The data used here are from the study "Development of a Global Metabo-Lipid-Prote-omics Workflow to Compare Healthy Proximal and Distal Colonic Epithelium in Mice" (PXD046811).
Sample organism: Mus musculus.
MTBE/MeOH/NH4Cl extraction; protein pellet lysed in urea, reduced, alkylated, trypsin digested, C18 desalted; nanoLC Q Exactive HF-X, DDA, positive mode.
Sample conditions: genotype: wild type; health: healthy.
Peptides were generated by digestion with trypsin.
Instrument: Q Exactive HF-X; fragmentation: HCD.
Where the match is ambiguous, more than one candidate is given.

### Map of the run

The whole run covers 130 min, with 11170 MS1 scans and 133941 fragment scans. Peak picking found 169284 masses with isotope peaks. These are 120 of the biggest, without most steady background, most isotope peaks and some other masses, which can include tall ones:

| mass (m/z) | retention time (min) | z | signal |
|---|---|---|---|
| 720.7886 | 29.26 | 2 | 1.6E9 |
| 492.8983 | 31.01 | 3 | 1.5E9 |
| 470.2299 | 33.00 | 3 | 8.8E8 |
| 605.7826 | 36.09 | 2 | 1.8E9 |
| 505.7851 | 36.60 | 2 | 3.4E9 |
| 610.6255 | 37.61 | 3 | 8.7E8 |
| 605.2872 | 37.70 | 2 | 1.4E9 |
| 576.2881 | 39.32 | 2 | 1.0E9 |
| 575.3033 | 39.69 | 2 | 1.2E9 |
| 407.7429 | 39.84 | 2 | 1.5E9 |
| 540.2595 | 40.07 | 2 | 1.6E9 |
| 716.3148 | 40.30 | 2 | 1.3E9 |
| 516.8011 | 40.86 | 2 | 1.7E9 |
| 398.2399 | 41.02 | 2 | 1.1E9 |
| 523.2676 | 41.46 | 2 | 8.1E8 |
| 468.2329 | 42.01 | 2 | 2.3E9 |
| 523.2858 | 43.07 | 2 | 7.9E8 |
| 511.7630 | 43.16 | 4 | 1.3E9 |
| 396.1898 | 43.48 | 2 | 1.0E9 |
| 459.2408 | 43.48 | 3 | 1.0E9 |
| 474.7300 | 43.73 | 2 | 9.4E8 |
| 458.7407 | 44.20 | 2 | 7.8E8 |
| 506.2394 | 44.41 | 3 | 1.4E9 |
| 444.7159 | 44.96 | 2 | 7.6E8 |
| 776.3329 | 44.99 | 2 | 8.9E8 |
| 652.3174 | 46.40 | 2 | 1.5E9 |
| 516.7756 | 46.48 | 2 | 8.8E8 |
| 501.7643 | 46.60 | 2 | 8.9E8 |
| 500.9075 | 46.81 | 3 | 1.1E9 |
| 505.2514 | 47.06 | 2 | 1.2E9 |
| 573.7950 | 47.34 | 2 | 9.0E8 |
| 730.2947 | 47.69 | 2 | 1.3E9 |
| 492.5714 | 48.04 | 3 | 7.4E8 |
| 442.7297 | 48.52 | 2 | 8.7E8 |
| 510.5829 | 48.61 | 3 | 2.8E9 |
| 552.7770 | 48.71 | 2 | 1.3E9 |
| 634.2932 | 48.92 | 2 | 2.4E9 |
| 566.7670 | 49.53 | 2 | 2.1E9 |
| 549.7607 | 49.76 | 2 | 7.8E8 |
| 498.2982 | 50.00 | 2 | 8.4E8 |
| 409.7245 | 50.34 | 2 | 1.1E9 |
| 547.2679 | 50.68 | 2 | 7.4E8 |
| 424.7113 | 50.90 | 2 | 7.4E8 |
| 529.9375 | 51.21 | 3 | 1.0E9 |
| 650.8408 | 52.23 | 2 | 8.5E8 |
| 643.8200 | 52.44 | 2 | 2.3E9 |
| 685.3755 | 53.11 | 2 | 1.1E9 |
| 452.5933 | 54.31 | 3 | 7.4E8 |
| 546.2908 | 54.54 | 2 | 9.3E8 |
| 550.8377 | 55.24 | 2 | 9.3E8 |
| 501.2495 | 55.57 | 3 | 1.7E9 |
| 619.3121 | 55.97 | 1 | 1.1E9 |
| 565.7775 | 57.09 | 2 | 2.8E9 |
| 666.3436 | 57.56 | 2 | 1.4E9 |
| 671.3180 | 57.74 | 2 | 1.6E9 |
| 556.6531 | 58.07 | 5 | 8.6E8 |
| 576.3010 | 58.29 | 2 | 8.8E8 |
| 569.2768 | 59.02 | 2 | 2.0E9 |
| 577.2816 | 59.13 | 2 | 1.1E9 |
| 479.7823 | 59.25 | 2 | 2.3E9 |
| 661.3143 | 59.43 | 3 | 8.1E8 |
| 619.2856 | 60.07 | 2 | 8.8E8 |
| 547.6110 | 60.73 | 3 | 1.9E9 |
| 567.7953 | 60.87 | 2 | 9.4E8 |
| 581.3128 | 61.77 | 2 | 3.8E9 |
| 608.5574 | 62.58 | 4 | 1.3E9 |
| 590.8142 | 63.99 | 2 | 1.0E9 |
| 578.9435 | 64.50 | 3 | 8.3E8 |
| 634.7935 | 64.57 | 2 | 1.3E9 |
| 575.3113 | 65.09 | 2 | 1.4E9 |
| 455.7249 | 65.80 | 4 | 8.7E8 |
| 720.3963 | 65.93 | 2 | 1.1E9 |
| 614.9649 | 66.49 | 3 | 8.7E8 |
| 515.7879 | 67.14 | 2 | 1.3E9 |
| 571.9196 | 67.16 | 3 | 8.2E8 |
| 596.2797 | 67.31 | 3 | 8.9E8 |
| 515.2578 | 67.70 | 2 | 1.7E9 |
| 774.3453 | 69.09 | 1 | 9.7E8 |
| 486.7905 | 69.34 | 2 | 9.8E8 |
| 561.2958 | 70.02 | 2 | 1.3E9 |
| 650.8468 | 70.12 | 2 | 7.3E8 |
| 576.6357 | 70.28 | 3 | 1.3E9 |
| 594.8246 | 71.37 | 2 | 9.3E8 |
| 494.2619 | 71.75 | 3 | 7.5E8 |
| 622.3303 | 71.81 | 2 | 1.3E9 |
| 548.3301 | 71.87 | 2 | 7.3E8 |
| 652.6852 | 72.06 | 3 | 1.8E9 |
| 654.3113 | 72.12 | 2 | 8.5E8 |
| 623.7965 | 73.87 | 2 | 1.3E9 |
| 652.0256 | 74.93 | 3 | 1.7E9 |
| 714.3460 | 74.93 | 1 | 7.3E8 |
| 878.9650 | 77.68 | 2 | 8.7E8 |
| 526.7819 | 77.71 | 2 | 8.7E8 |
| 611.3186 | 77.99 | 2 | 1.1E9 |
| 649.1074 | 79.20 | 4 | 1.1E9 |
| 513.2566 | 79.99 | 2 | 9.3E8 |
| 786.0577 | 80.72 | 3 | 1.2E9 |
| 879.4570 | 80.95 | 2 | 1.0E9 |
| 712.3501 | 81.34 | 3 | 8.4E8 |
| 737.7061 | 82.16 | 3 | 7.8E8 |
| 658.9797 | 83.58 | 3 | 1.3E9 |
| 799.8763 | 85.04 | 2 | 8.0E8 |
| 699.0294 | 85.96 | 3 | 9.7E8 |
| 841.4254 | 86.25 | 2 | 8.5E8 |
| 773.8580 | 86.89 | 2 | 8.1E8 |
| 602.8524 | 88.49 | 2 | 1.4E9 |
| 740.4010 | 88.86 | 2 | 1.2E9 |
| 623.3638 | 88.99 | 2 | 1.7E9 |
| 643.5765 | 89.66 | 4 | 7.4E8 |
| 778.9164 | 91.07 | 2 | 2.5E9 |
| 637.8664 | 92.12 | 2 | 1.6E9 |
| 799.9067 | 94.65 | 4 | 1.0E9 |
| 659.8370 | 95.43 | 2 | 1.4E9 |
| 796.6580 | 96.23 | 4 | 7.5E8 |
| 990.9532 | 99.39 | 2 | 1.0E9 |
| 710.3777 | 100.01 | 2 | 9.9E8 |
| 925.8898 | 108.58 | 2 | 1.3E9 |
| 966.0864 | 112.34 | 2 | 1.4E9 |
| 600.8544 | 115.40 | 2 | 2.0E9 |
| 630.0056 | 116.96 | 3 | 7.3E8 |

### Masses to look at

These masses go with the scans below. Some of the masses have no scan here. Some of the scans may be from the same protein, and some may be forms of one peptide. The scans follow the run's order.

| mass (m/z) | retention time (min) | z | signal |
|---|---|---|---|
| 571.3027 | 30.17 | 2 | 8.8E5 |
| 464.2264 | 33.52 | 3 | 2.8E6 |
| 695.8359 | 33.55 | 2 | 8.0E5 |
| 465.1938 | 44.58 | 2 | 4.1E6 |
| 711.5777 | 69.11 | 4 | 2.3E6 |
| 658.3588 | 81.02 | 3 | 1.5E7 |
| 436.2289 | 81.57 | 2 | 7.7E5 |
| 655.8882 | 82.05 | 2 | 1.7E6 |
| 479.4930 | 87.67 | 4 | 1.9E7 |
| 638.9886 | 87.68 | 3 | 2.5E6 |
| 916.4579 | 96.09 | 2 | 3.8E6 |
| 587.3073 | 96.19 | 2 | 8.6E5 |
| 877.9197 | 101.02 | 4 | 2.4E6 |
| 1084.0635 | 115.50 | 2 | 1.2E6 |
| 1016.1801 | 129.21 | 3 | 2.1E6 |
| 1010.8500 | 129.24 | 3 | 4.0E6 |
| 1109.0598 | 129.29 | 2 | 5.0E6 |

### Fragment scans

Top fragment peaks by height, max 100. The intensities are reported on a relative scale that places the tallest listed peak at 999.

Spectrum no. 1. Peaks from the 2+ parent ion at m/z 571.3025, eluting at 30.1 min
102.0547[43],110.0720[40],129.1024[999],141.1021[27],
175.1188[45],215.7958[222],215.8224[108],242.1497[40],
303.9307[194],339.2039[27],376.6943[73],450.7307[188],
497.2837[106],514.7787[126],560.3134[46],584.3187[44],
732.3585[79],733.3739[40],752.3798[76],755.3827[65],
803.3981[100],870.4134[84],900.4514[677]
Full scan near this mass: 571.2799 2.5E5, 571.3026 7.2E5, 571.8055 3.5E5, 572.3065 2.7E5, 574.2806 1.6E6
Annotated peaks:
175.1188: y1
242.1497: b2
339.2039: b3
450.7307: y10²⁺
514.7787: y11²⁺
560.3134: y6
732.3585: y8
803.3981: y9
900.4514: y10
Leading candidate: (ac)-AKPAGDAAVGSR
Assignment confidence: 99%

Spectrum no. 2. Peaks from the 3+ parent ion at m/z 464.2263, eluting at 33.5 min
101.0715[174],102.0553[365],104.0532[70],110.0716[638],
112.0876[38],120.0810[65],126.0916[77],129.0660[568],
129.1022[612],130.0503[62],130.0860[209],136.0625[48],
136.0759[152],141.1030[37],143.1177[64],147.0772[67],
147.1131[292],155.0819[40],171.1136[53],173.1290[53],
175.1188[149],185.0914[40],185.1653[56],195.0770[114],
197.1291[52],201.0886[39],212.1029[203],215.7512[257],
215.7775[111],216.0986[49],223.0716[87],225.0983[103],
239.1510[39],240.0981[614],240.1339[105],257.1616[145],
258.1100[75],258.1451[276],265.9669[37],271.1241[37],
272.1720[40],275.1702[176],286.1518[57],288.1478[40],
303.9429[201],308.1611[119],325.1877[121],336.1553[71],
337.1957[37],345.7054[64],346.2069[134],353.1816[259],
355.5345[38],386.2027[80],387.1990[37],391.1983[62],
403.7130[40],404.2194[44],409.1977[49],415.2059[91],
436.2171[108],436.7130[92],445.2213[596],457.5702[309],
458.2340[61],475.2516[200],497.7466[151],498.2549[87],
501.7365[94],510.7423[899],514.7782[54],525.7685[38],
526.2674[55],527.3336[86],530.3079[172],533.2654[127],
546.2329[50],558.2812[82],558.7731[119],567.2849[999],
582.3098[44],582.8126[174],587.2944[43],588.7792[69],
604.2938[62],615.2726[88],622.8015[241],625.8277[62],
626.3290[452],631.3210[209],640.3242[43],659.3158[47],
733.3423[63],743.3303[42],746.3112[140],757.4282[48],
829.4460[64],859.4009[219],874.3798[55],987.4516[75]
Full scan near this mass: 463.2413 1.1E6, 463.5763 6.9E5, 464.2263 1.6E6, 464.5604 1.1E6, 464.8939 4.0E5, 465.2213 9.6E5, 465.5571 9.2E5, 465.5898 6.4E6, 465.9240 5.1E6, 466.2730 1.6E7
Annotated peaks:
101.0715: immonium Q
102.0553: a1
104.0532: immonium M
112.0876: immonium R-NH3
129.1022: y1-H2O
130.0860: y1-NH3
147.1131: y1
201.0886: internal EA
240.0981: b2-H2O
257.1616: y2-H2O
258.1100: b2
258.1451: y2-NH3
275.1702: y2
286.1518: internal RE
288.1478: internal MR
353.1816: b3-H2O
386.2027: y3-H2O
404.2194: y3
436.2171: y7-H2O²⁺
436.7130: y7-NH3²⁺
445.2213: y7²⁺
475.2516: y4
501.7365: y8-H2O²⁺
510.7423: y8²⁺
546.2329: internal MREE
558.2812: y9-H2O²⁺
558.7731: y9-NH3²⁺
567.2849: y9²⁺
604.2938: y5
622.8015: y10-NH3²⁺
631.3210: y10²⁺
640.3242: b5-H2O
733.3423: y6
987.4516: b8
Leading candidate: EQLMREEAEQK
Assignment confidence: 99%

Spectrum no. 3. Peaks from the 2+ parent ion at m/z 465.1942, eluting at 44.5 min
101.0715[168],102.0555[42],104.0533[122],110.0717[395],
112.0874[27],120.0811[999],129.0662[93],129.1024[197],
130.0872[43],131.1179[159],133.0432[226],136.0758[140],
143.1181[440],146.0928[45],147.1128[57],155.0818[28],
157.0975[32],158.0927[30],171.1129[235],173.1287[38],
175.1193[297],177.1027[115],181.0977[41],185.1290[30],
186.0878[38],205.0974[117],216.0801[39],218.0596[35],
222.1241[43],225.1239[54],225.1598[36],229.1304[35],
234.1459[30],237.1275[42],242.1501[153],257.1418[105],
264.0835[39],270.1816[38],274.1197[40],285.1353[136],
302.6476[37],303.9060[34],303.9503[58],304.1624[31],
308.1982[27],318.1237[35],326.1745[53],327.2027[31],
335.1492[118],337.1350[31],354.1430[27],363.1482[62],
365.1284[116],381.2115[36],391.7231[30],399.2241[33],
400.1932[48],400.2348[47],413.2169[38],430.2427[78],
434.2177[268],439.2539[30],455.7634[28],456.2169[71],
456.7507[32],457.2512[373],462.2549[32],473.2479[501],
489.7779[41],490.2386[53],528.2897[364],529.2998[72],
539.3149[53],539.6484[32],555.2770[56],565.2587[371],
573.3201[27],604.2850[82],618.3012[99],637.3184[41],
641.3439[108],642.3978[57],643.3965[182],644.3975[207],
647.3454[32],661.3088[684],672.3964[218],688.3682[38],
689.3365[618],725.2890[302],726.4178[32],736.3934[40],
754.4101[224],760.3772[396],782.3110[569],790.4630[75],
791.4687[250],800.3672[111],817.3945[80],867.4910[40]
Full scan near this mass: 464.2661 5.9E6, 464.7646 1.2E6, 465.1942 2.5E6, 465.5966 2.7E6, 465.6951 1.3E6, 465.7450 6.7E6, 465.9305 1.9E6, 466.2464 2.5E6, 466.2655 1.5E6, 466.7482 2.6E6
Annotated peaks:
104.0533: immonium M
112.0874: immonium R-NH3
120.0811: immonium F
133.0432: immonium C(cam)
158.0927: y1-NH3
175.1193: y1
177.1027: a2
205.0974: b2
318.1237: y2-NH3
335.1492: y2
337.1350: a3
363.1482: y5²⁺
365.1284: b3
434.2177: y3
565.2587: y4
725.2890: y5
782.3110: y6
Leading candidate: FGC(cam)MVC(cam)R
Assignment confidence: 99%

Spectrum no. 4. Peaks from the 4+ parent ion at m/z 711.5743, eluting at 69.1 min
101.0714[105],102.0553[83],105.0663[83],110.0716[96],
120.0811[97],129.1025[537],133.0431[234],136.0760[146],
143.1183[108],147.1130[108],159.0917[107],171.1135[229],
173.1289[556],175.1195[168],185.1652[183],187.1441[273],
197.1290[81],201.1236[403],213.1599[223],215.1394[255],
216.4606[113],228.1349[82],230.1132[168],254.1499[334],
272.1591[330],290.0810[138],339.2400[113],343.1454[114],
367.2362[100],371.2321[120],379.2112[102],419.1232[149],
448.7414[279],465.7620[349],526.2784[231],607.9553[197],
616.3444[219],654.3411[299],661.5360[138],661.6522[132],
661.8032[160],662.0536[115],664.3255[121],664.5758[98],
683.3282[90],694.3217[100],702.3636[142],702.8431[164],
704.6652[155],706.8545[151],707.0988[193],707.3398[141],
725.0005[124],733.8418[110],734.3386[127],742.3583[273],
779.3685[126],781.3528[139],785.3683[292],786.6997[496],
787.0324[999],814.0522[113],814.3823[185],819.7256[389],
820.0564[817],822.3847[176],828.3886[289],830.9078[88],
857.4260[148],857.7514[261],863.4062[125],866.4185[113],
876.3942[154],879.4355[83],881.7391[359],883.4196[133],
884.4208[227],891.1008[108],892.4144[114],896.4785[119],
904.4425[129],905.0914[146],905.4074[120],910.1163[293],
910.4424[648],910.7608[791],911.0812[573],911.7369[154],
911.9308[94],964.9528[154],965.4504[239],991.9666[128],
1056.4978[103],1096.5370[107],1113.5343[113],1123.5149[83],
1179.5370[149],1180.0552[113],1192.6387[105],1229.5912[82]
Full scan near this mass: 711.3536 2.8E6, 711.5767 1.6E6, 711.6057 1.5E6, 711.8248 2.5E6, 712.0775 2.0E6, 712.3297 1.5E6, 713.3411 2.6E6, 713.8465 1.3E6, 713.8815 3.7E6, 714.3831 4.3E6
Annotated peaks:
101.0714: immonium Q
102.0553: immonium E
110.0716: immonium H
133.0431: immonium C(cam)
159.0917: immonium W
173.1289: a2
175.1195: y1
201.1236: b2
343.1454: b3-H2O
465.7620: y7²⁺
616.3444: y5
661.6522: y16³⁺
704.6652: y17³⁺
742.3583: y18³⁺
785.3683: y19³⁺
828.3886: y20³⁺
881.7391: y21³⁺
884.4208: y14²⁺
991.9666: y16²⁺
1056.4978: y17²⁺
Leading candidate: LSC(cam)EELESQHQQEAEDWKQELAR
Assignment confidence: 90%

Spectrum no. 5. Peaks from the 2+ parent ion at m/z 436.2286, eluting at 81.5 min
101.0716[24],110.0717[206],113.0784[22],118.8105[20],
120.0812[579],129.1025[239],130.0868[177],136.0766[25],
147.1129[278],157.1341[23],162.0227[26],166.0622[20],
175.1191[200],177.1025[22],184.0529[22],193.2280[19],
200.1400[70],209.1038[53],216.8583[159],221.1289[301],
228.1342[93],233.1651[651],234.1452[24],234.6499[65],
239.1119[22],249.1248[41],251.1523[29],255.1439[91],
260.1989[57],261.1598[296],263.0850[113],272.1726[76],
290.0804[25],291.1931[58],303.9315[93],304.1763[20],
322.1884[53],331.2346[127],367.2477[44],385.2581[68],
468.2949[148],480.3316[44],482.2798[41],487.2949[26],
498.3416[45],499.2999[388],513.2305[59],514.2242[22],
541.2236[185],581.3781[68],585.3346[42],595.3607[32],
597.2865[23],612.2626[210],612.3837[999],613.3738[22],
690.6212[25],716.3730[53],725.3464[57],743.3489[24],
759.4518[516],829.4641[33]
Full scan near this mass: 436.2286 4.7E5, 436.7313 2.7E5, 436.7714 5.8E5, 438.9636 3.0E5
Annotated peaks:
110.0717: immonium H
120.0812: immonium F
129.1025: y1-H2O
130.0868: y1-NH3
147.1129: y1
234.6499: y4²⁺
260.1989: y2
263.0850: a2
291.1931: y5²⁺
322.1884: internal LHA
331.2346: y3
468.2949: y4
513.2305: a4
541.2236: b4
581.3781: y5
612.2626: b5
725.3464: b6
Leading candidate: C(pyrocam)FLHALK
Assignment confidence: 75%

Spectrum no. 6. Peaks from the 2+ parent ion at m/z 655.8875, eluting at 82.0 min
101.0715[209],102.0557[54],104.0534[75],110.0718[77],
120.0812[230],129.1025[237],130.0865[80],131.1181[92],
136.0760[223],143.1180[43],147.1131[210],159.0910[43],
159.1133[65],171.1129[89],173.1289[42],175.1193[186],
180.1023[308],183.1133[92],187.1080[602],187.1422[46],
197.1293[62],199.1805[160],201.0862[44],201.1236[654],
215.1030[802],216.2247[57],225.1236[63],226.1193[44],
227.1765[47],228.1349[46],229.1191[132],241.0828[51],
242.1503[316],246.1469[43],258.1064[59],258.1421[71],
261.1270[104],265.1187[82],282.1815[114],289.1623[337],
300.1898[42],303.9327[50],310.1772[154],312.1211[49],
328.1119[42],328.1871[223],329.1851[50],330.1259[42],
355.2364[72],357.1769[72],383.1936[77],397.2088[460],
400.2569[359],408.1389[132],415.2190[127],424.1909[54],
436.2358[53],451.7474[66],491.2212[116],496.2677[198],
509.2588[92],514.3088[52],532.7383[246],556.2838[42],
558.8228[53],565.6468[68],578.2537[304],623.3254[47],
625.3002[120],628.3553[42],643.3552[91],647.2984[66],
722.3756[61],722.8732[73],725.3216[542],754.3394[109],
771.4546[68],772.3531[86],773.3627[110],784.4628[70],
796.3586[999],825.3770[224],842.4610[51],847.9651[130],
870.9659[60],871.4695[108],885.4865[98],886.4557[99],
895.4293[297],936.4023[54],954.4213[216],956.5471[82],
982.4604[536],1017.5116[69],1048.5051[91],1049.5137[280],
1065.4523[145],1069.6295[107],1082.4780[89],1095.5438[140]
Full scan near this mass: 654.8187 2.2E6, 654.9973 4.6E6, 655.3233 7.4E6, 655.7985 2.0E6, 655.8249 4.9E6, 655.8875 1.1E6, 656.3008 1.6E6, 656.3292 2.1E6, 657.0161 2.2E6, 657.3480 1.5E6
Annotated peaks:
101.0715: immonium Q
129.1025: y1-H2O
130.0865: y1-NH3
147.1131: y1
225.1236: b2-NH3
242.1503: b2
355.2364: b3
400.2569: y4
784.4628: y8
956.5471: y10
1069.6295: y11
Leading candidate: LQLATGLVDPGVK
Assignment confidence: 90%
Another precursor seems to contribute: DVLSVAFSSDNR, 2+, precursor 655.32. Ions: y1 175.1193, b2 215.1030, y2 289.1623, b3 328.1871, b4 415.2190, y4 491.2212, y5 578.2537, y6 725.3216, y7 796.3586, y8 895.4293, y9 982.4604, y10 1095.5438

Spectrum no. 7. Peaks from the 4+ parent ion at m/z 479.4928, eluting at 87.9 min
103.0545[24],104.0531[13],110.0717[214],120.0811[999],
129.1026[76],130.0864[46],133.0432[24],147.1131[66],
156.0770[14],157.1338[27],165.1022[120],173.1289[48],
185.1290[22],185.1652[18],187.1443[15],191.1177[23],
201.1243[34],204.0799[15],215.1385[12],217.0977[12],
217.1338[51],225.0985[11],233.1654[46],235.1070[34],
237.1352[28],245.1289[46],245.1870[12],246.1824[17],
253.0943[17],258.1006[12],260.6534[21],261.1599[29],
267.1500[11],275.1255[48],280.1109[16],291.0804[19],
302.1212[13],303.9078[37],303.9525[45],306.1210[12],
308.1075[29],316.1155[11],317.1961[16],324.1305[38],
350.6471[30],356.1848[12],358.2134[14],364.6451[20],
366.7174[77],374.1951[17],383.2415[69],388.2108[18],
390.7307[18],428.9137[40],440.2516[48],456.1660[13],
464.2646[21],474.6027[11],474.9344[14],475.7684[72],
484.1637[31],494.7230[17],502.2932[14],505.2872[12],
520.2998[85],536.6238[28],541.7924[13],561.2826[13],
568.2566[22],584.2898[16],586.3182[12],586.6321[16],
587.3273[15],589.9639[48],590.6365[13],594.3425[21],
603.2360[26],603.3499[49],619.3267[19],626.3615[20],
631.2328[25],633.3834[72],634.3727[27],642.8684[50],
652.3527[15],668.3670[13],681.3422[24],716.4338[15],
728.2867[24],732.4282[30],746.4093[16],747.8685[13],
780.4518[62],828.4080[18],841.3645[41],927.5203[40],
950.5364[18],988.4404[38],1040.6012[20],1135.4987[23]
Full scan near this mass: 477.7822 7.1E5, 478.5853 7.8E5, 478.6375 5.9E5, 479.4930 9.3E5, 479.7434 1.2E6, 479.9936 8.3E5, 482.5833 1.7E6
Annotated peaks:
110.0717: immonium H
120.0811: immonium F
129.1026: y1-H2O
130.0864: y1-NH3
133.0432: immonium C(cam)
147.1131: y1
217.1338: internal PF-CO
225.0985: internal DH-CO
233.1654: internal FL-CO
237.1352: internal HV
245.1289: internal PF
246.1824: y2
253.0943: internal DH
260.6534: y4²⁺
261.1599: internal FL
275.1255: internal HH
280.1109: a2
308.1075: b2
316.1155: b5²⁺
317.1961: y5²⁺
324.1305: internal ADH
358.2134: internal PFL
364.6451: b6²⁺
374.1951: internal HHV
383.2415: y3
388.2108: internal IHH
390.7307: y6²⁺
428.9137: y10³⁺
464.2646: y7²⁺
474.6027: y11³⁺
474.9344: y11³⁺ 13C
484.1637: internal C(cam)ADH
494.7230: b8²⁺
502.2932: y4-H2O
520.2998: y4
536.6238: y13³⁺
568.2566: b9²⁺
589.9639: y14³⁺
594.3425: y9²⁺
603.2360: a5
631.2328: b5
633.3834: y5
642.8684: y10²⁺
652.3527: internal PFLFF
728.2867: b6
780.4518: y6
927.5203: y7
988.4404: b8
1040.6012: y8
1135.4987: b9
Leading candidate: FC(cam)ADHPFLFFIHHVK
Assignment confidence: 99%

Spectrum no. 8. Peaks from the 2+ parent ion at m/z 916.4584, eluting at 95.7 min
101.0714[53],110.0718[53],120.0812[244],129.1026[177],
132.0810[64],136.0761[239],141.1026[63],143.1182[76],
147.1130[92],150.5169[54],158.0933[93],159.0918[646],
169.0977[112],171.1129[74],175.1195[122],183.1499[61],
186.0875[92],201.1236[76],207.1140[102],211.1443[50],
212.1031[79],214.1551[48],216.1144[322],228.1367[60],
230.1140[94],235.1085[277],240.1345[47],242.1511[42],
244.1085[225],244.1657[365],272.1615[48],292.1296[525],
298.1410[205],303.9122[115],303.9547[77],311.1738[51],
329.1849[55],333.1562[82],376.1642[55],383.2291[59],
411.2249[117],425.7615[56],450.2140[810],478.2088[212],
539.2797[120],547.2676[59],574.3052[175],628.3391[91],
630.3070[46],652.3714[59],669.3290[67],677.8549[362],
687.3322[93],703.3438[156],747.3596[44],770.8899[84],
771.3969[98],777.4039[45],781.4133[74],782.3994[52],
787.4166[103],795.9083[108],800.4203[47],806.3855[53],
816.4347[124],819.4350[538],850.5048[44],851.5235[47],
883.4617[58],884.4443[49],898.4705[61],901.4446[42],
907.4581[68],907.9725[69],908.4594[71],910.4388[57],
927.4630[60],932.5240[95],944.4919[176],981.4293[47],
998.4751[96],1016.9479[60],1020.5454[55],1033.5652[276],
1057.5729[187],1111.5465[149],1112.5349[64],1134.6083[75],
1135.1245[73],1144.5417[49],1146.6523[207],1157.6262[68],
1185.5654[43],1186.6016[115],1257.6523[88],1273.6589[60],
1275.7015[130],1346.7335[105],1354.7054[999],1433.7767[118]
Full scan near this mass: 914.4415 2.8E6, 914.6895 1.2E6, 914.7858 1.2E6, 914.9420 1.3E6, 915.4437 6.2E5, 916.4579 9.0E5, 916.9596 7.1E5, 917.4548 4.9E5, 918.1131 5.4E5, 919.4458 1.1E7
Annotated peaks:
101.0714: immonium Q
129.1026: y1-H2O
136.0761: immonium Y
141.1026: internal PA-CO
147.1130: y1
159.0918: immonium W
169.0977: internal PA
183.1499: internal IP-CO
207.1140: a2
211.1443: internal IP
214.1551: internal IQ-CO
216.1144: internal GW-CO
235.1085: b2
242.1511: internal IQ
244.1085: internal GW
244.1657: y2
292.1296: b3
298.1410: internal PAE
411.2249: internal PAEI
450.2140: a4
478.2088: b4
539.2797: internal PAEIQ
574.3052: y5
652.3714: internal PAEIQI
677.8549: y12²⁺
703.3438: y6
770.8899: y13²⁺
771.3969: y13²⁺ 13C
816.4347: y7
907.4581: precursor-H2O²⁺
927.4630: y8-NH3
944.4919: y8
998.4751: b9-H2O
1057.5729: y9
1111.5465: b10-H2O
1112.5349: b10-NH3
1186.6016: y10
1257.6523: y11
1354.7054: y12
Leading candidate: YAGWPAEIQIEGC(cam)IPK
Assignment confidence: 99%

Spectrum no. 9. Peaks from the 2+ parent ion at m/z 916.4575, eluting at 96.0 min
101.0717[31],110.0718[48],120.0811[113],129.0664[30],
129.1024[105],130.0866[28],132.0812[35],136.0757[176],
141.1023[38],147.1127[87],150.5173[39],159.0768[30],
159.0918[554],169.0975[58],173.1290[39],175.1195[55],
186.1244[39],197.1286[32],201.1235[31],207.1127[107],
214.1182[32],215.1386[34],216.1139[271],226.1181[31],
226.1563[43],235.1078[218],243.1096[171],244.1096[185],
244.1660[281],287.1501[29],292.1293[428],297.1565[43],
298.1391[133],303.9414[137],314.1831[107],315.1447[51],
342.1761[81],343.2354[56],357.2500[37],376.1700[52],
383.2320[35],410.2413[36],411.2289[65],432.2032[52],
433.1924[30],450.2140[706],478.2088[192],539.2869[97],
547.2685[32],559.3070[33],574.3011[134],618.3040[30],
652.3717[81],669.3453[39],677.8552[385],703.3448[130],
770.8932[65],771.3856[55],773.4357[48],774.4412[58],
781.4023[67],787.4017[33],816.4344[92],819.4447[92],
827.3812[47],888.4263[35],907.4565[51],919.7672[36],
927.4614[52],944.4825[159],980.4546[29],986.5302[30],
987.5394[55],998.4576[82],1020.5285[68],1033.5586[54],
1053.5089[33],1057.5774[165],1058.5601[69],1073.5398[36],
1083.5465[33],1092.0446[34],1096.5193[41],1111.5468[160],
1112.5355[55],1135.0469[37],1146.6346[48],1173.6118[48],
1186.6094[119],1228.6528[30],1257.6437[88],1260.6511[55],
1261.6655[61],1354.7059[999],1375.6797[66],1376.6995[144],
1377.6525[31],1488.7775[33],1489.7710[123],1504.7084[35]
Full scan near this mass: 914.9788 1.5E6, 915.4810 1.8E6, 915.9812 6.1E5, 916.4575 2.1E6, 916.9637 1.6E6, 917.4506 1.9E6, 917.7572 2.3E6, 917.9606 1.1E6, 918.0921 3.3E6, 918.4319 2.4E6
Same precursor as scan 8 and at about the same time. The peaks in common include scan 8's y7, y8, y9, y10, y11, y12, y12²⁺ and y13²⁺.
Annotated peaks:
101.0717: immonium Q
129.0664: internal AG
129.1024: y1-H2O
130.0866: y1-NH3
136.0757: immonium Y
141.1023: internal PA-CO
147.1127: y1
159.0918: immonium W
169.0975: internal PA
207.1127: a2
216.1139: internal GW-CO
226.1563: y2-H2O
235.1078: b2
244.1096: internal GW
244.1660: y2
292.1293: b3
298.1391: internal PAE
315.1447: internal AGW
357.2500: y3
450.2140: a4
478.2088: b4
574.3011: y5
669.3453: y12-NH3²⁺
677.8552: y12²⁺
703.3448: y6
770.8932: y13²⁺
816.4344: y7
888.4263: b8
907.4565: precursor-H2O²⁺
927.4614: y8-NH3
944.4825: y8
1057.5774: y9
1112.5355: b10-NH3
1186.6094: y10
1257.6437: y11
1354.7059: y12
Leading candidate: YAGWPAEIQIEGC(cam)IPK
Assignment confidence: 99%

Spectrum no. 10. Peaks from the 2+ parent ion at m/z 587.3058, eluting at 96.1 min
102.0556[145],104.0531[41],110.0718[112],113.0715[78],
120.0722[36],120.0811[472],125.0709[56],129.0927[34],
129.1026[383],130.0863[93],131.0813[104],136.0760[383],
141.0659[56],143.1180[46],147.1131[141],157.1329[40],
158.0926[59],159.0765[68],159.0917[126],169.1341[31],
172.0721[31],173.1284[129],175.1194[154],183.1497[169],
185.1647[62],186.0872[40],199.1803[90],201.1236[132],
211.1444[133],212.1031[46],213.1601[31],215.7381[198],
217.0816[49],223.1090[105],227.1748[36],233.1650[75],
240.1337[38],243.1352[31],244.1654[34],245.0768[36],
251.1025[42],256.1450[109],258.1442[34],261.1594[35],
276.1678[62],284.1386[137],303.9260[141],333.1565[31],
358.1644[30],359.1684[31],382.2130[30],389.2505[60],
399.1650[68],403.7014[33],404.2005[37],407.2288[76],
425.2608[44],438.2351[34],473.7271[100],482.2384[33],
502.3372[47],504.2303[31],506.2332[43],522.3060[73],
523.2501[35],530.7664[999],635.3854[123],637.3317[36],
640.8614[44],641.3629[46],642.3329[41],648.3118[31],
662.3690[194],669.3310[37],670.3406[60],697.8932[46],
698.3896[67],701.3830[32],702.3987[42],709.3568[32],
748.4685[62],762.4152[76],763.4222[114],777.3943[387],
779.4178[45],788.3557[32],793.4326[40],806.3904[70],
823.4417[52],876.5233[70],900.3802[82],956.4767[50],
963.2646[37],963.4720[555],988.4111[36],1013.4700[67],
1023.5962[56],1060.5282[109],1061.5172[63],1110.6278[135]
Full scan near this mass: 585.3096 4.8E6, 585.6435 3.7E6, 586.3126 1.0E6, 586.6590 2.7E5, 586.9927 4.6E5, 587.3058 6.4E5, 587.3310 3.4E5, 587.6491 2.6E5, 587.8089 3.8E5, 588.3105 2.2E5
Annotated peaks:
158.0926: y1-NH3
159.0917: immonium W
175.1194: y1
183.1497: a2
211.1444: b2
276.1678: y2
389.2505: y3
399.1650: internal PWD
473.7271: y7-NH3²⁺
482.2384: y7²⁺
502.3372: y4
530.7664: y8²⁺
662.3690: y5
777.3943: y6
963.4720: y7
1060.5282: y8
Leading candidate: LPWDC(cam)LLTR
Assignment confidence: 99%

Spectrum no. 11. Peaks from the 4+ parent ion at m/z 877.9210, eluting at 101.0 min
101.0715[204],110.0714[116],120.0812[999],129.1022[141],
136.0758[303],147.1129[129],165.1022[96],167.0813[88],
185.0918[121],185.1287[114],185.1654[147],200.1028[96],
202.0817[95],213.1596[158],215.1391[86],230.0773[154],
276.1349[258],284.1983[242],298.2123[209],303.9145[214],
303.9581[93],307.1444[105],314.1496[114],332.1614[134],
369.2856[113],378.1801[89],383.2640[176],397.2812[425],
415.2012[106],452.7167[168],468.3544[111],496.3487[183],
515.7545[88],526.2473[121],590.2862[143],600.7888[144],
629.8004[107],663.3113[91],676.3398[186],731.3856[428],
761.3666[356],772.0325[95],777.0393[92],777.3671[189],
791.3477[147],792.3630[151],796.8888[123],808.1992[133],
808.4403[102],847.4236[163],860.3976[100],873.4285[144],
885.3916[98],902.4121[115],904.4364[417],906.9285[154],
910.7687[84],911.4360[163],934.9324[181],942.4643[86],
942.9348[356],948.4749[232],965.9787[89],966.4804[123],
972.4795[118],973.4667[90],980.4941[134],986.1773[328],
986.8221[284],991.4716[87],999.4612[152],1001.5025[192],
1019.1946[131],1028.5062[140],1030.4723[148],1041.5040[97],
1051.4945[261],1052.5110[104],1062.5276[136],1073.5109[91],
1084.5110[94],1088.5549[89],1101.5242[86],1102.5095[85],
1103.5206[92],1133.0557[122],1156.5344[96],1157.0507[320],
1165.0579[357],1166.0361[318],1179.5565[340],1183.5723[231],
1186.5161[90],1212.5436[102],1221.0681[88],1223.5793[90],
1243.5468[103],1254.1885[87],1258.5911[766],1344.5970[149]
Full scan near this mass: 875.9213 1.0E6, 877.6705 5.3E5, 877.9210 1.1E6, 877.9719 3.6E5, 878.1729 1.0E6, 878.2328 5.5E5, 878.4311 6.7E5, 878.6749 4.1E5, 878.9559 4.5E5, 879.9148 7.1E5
Annotated peaks:
101.0715: immonium Q
110.0714: immonium H
120.0812: immonium F
129.1022: y1-H2O
136.0758: immonium Y
147.1129: y1
314.1496: internal PSF-H2O
332.1614: internal PSF
452.7167: b7²⁺
526.2473: b8²⁺
590.2862: b9²⁺
629.8004: b10-H2O²⁺
777.0393: y21³⁺
777.3671: y21³⁺ 13C
791.3477: b6
904.4364: b7
942.9348: y17²⁺
999.4612: y18²⁺
1051.4945: b8
1156.5344: y21-NH3²⁺
1165.0579: y21²⁺
1179.5565: b9
1223.5793: y10
1258.5911: b10-H2O
Leading candidate: FRC(cam)PETLFQPSFIGM(ox)ESAGIHETTYNSIMK as its M+1 isotope
Assignment confidence: 55%

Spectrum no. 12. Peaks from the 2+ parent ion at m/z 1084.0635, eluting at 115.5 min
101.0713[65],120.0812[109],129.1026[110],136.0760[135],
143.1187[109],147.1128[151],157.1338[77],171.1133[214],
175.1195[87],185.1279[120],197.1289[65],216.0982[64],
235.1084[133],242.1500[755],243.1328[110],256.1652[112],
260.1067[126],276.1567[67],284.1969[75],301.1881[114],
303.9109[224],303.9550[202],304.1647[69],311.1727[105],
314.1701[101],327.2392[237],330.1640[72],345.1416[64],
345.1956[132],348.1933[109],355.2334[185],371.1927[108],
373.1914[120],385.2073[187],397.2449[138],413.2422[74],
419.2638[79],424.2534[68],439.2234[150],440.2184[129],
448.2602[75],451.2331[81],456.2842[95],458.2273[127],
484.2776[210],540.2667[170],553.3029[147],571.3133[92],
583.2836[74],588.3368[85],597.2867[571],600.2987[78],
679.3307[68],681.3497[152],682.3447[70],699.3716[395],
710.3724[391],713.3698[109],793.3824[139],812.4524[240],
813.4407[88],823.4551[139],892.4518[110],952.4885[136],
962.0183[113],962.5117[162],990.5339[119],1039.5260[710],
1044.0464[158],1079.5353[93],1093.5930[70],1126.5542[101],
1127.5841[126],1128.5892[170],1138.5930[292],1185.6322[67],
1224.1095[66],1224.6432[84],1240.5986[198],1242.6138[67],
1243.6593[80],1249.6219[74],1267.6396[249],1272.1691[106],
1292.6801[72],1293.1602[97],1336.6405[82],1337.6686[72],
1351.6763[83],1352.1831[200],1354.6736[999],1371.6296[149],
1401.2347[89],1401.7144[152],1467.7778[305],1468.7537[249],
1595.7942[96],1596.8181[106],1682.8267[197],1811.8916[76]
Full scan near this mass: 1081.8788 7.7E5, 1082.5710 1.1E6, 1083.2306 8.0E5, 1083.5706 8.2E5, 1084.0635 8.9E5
Annotated peaks:
101.0713: immonium Q
129.1026: y1-H2O
136.0760: immonium Y
143.1187: a2
147.1128: y1
157.1338: internal AL-CO
171.1133: b2
185.1279: internal AL
216.0982: internal SQ
242.1500: b3
243.1328: internal LE
256.1652: internal AAL
276.1567: y2
284.1969: internal LLG
314.1701: internal ALE
327.2392: a4
330.1640: internal LES
345.1416: internal ESQ
355.2334: b4
385.2073: internal AALE
413.2422: internal ELLG
439.2234: y3
456.2842: a5
458.2273: internal LESQ
484.2776: b5
540.2667: y4
553.3029: b6-H2O
571.3133: b6
597.2867: y5
681.3497: b7-H2O
682.3447: b7-NH3
699.3716: b7
710.3724: y6
812.4524: b8
823.4551: y7
952.4885: y8
1039.5260: y9
1127.5841: b11
1128.5892: b11 13C
1138.5930: y10
1249.6219: y11-H2O
1267.6396: y11
1354.6736: y12
1467.7778: y13
1595.7942: y14
1682.8267: y15
1811.8916: y16
Leading candidate: VAALESQISEVSELLGTYEK as its M+1 isotope
Assignment confidence: 99%

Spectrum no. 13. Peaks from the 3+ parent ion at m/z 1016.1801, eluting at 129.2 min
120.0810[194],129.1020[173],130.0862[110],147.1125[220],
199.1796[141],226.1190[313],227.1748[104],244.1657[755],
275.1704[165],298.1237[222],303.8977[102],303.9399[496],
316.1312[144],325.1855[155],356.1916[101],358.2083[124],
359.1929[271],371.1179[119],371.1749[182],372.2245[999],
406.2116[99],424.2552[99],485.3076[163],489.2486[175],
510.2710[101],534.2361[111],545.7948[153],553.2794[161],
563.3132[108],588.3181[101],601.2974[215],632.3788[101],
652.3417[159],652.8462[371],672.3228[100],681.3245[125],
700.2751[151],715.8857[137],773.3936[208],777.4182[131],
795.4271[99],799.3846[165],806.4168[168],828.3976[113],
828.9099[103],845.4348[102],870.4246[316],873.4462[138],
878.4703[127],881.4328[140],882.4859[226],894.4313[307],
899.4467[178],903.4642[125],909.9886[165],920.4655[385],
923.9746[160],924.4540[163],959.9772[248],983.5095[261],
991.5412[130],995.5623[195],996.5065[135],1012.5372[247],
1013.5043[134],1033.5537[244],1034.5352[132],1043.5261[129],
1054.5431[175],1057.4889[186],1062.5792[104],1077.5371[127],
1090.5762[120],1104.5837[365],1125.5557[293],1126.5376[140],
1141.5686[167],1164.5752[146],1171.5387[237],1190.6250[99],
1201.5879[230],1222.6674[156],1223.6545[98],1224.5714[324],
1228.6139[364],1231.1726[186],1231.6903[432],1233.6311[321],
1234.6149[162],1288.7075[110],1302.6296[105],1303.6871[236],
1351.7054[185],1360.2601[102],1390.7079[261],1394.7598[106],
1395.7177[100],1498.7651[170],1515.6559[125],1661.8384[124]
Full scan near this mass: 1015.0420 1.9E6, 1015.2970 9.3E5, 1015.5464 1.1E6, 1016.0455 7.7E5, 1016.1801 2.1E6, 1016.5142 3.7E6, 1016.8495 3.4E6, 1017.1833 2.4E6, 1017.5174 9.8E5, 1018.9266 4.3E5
Annotated peaks:
120.0810: immonium F
129.1020: y1-H2O
130.0862: y1-NH3
147.1125: y1
199.1796: a2
227.1748: b2
275.1704: y3
298.1237: internal SPM-H2O
316.1312: internal SPM
359.1929: internal ISSA
406.2116: y4
553.2794: y5
652.3417: y6
799.3846: y7
806.4168: y8-CH4SO
828.9099: y16²⁺
870.4246: y8
920.4655: y18-NH3²⁺
983.5095: y9
1043.5261: b10
1054.5431: y10
1141.5686: y11
1164.5752: y22-NH3²⁺
1228.6139: y12
1303.6871: b12
1390.7079: b13
Leading candidate: ILGEDSSKNVFLSPMSISSALAM(ox)VFMGAK
Assignment confidence: 99%

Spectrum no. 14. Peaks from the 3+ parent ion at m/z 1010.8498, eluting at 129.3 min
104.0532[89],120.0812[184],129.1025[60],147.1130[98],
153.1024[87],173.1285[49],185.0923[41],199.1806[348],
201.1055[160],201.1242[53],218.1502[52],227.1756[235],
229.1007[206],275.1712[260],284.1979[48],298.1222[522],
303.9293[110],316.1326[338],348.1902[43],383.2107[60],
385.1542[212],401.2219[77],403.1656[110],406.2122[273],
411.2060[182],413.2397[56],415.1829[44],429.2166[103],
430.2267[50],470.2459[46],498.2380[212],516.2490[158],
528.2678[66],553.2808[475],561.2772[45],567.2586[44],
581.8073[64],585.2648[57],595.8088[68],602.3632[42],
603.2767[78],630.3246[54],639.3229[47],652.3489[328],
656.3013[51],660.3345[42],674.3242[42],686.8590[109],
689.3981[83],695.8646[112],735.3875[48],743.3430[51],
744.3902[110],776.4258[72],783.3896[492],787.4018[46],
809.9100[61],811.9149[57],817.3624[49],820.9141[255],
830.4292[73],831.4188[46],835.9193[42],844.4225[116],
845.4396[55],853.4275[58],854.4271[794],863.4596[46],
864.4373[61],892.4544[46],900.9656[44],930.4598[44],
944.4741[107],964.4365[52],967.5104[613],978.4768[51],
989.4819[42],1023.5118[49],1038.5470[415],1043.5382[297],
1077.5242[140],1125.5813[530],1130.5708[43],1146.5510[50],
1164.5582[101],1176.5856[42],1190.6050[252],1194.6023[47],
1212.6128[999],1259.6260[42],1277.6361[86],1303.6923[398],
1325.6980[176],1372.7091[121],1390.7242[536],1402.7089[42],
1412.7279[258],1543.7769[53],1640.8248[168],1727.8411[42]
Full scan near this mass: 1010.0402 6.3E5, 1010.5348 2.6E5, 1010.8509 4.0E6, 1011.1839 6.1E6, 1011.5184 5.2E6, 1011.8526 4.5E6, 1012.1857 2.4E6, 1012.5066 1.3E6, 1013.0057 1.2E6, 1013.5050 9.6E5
Relative to scan 13, this peptide measures about 15.99 Da lighter. The peaks in common include scan 13's b10, b12, b13, y1, y3, y4, y5 and y6. Moved by the same mass: scan 13's y7 to 783.3896, y8 to 854.4271, y9 to 967.5104, y10 to 1038.5470, y11 to 1125.5813.
Annotated peaks:
104.0532: immonium M
120.0812: immonium F
129.1025: y1-H2O
147.1130: y1
185.0923: internal SP
199.1806: a2
201.1055: internal PM-CO
201.1242: y2-NH3
218.1502: y2
227.1756: b2
229.1007: internal PM
275.1712: y3
284.1979: b3
298.1222: internal SPM-H2O
316.1326: internal SPM
348.1902: internal FLS
403.1656: internal SPMS
406.2122: y4
413.2397: b4
415.1829: internal LGED
429.2166: internal LSPM
516.2490: internal PMSIS
528.2678: b5
553.2808: y5
595.8088: b11²⁺
603.2767: internal PMSISS
652.3489: y6
686.8590: b13-H2O²⁺
695.8646: b13²⁺
735.3875: b14-H2O²⁺
744.3902: b14²⁺
783.3896: y7
809.9100: b15²⁺
811.9149: y16-H2O²⁺
820.9141: y16²⁺
830.4292: b8
844.4225: b16-H2O²⁺
853.4275: b16²⁺
854.4271: y8
864.4373: y17²⁺
900.9656: b17-H2O²⁺
944.4741: b9
967.5104: y9
1023.5118: b20-H2O²⁺
1038.5470: y10
1043.5382: b10
1125.5813: y11
1190.6050: b11
1194.6023: y12-H2O
1212.6128: y12
1303.6923: b12
1325.6980: y13
1372.7091: b13-H2O
1390.7242: b13
1412.7279: y14
1543.7769: y15
1640.8248: y16
1727.8411: y17
Leading candidate: ILGEDSSKNVFLSPMSISSALAMVFMGAK
Assignment confidence: 99%

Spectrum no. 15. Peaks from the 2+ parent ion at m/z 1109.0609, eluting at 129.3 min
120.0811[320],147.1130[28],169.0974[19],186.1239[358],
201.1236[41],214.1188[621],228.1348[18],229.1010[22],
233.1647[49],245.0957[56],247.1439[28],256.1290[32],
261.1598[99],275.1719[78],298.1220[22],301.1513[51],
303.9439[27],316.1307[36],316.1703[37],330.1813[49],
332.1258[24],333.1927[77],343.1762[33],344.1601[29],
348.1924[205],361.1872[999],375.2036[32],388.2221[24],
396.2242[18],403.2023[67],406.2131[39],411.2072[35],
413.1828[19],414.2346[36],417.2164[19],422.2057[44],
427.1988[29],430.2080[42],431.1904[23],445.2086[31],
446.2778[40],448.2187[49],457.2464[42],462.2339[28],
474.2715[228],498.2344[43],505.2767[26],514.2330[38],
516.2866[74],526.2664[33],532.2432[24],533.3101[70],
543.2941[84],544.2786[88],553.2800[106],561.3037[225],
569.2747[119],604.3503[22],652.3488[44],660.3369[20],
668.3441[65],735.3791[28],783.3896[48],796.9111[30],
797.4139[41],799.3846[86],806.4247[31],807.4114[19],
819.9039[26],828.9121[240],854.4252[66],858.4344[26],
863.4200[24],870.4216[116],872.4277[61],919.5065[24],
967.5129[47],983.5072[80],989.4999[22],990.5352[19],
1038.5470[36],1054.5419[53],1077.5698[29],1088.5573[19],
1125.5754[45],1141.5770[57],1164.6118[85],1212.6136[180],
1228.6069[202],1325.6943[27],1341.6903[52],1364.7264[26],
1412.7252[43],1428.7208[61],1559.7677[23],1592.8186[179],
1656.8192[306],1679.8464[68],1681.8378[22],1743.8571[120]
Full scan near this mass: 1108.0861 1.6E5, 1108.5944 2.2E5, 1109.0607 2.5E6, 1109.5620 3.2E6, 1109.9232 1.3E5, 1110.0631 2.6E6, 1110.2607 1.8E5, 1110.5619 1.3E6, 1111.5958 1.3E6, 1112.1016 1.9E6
Relative to scan 13, this peptide measures about 829.41 Da lighter. Shared peaks include scan 13's y6, y7, y8, y9, y10, y11, y12 and y16²⁺. Shifted by that mass: scan 13's b10 to 214.1188 (b2 here), b12 to 474.2715 (b4 here), b13 to 561.3037 (b5 here).
Annotated peaks:
120.0811: immonium F
147.1130: y1
186.1239: a2
201.1236: y2-NH3
214.1188: b2
229.1010: internal PM
233.1647: internal FL-CO
247.1439: internal VF
261.1598: internal FL
275.1719: y3
298.1220: internal SPM-H2O
316.1307: internal SPM
330.1813: internal FLS-H2O
333.1927: a3
343.1762: b3-H2O
344.1601: b3-NH3
348.1924: internal FLS
361.1872: b3
403.2023: internal ALAM(ox)
406.2131: y4
446.2778: a4
457.2464: b4-NH3
474.2715: b4
533.3101: a5
543.2941: b5-H2O
544.2786: b5-NH3
553.2800: y5
561.3037: b5
652.3488: y6
796.9111: y16-CH4SO²⁺
797.4139: y16-CH4SO²⁺ 13C
799.3846: y7
806.4247: y8-CH4SO
819.9039: y16-H2O²⁺
828.9121: y16²⁺
863.4200: y17-H2O²⁺
870.4216: y8
872.4277: y17²⁺
919.5065: y9-CH4SO
983.5072: y9
1054.5419: y10
1077.5698: y11-CH4SO
1141.5770: y11
1164.6118: y12-CH4SO
1228.6069: y12
1341.6903: y13
1364.7264: y14-CH4SO
1428.7208: y14
1559.7677: y15
1592.8186: y16-CH4SO
1656.8192: y16
1679.8464: y17-CH4SO
1743.8571: y17
Leading candidate: NVFLSPMSISSALAM(ox)VFMGAK
Assignment confidence: 60%
Alternatives: NVFLSPMSISSALAMVFM(ox)GAK - 40%
Too few site-determining ions to place the modification firmly.

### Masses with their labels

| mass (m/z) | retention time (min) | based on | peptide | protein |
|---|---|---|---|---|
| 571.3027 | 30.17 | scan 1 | (ac)-AKPAGDAAVGSR | Ankzf1 |
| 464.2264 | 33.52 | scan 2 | EQLMREEAEQK | Caprin1 |
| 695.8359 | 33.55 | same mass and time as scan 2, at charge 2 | EQLMREEAEQK | Caprin1 |
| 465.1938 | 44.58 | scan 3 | FGC(cam)MVC(cam)R | Prxl2b |
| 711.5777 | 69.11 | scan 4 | LSC(cam)EELESQHQQEAEDWKQELAR | Gcc1 |
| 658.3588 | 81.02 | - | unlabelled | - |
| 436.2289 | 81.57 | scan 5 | C(pyrocam)FLHALK (uncertain) | Eif2d, if the peptide is right |
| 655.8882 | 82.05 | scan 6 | LQLATGLVDPGVK | Ankzf1 |
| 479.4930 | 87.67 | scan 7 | FC(cam)ADHPFLFFIHHVK | Serpinb6 |
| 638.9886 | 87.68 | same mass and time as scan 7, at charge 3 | FC(cam)ADHPFLFFIHHVK | Serpinb6 |
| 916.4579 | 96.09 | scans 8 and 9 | YAGWPAEIQIEGC(cam)IPK | Fam3b |
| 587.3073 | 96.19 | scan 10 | LPWDC(cam)LLTR | Eif2d |
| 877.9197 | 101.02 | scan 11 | FRC(cam)PETLFQPSFIGM(ox)ESAGIHETTYNSIMK as its M+1 isotope (uncertain) | Actg2 (or a close relative), if the peptide is right |
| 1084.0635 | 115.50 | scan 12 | VAALESQISEVSELLGTYEK as its M+1 isotope | Gcc1 |
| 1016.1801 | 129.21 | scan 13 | ILGEDSSKNVFLSPMSISSALAM(ox)VFMGAK | Serpinb6 |
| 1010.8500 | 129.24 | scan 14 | ILGEDSSKNVFLSPMSISSALAMVFMGAK | Serpinb6 |
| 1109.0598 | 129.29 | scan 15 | NVFLSPMSISSALAM(ox)VFMGAK (site uncertain) | Serpinb6 |

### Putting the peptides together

- Scans 1 and 6: 2 peptides of tRNA endonuclease ANKZF1 (Ankzf1, Q80UU1). These scans cover residues 2-13 and 534-546 of its 748 residues.
- Scans 4 and 12: 2 peptides of GRIP and coiled-coil domain-containing protein 1 (Gcc1, Q9D4H2). These scans cover residues 363-382 and 536-558 of its 778 residues.
- Scans 7, 13, 14 and 15: 3 peptides of Serpin B6 (Serpinb6, Q60854). These scans cover residues 18-46 and 351-365 of its 378 residues.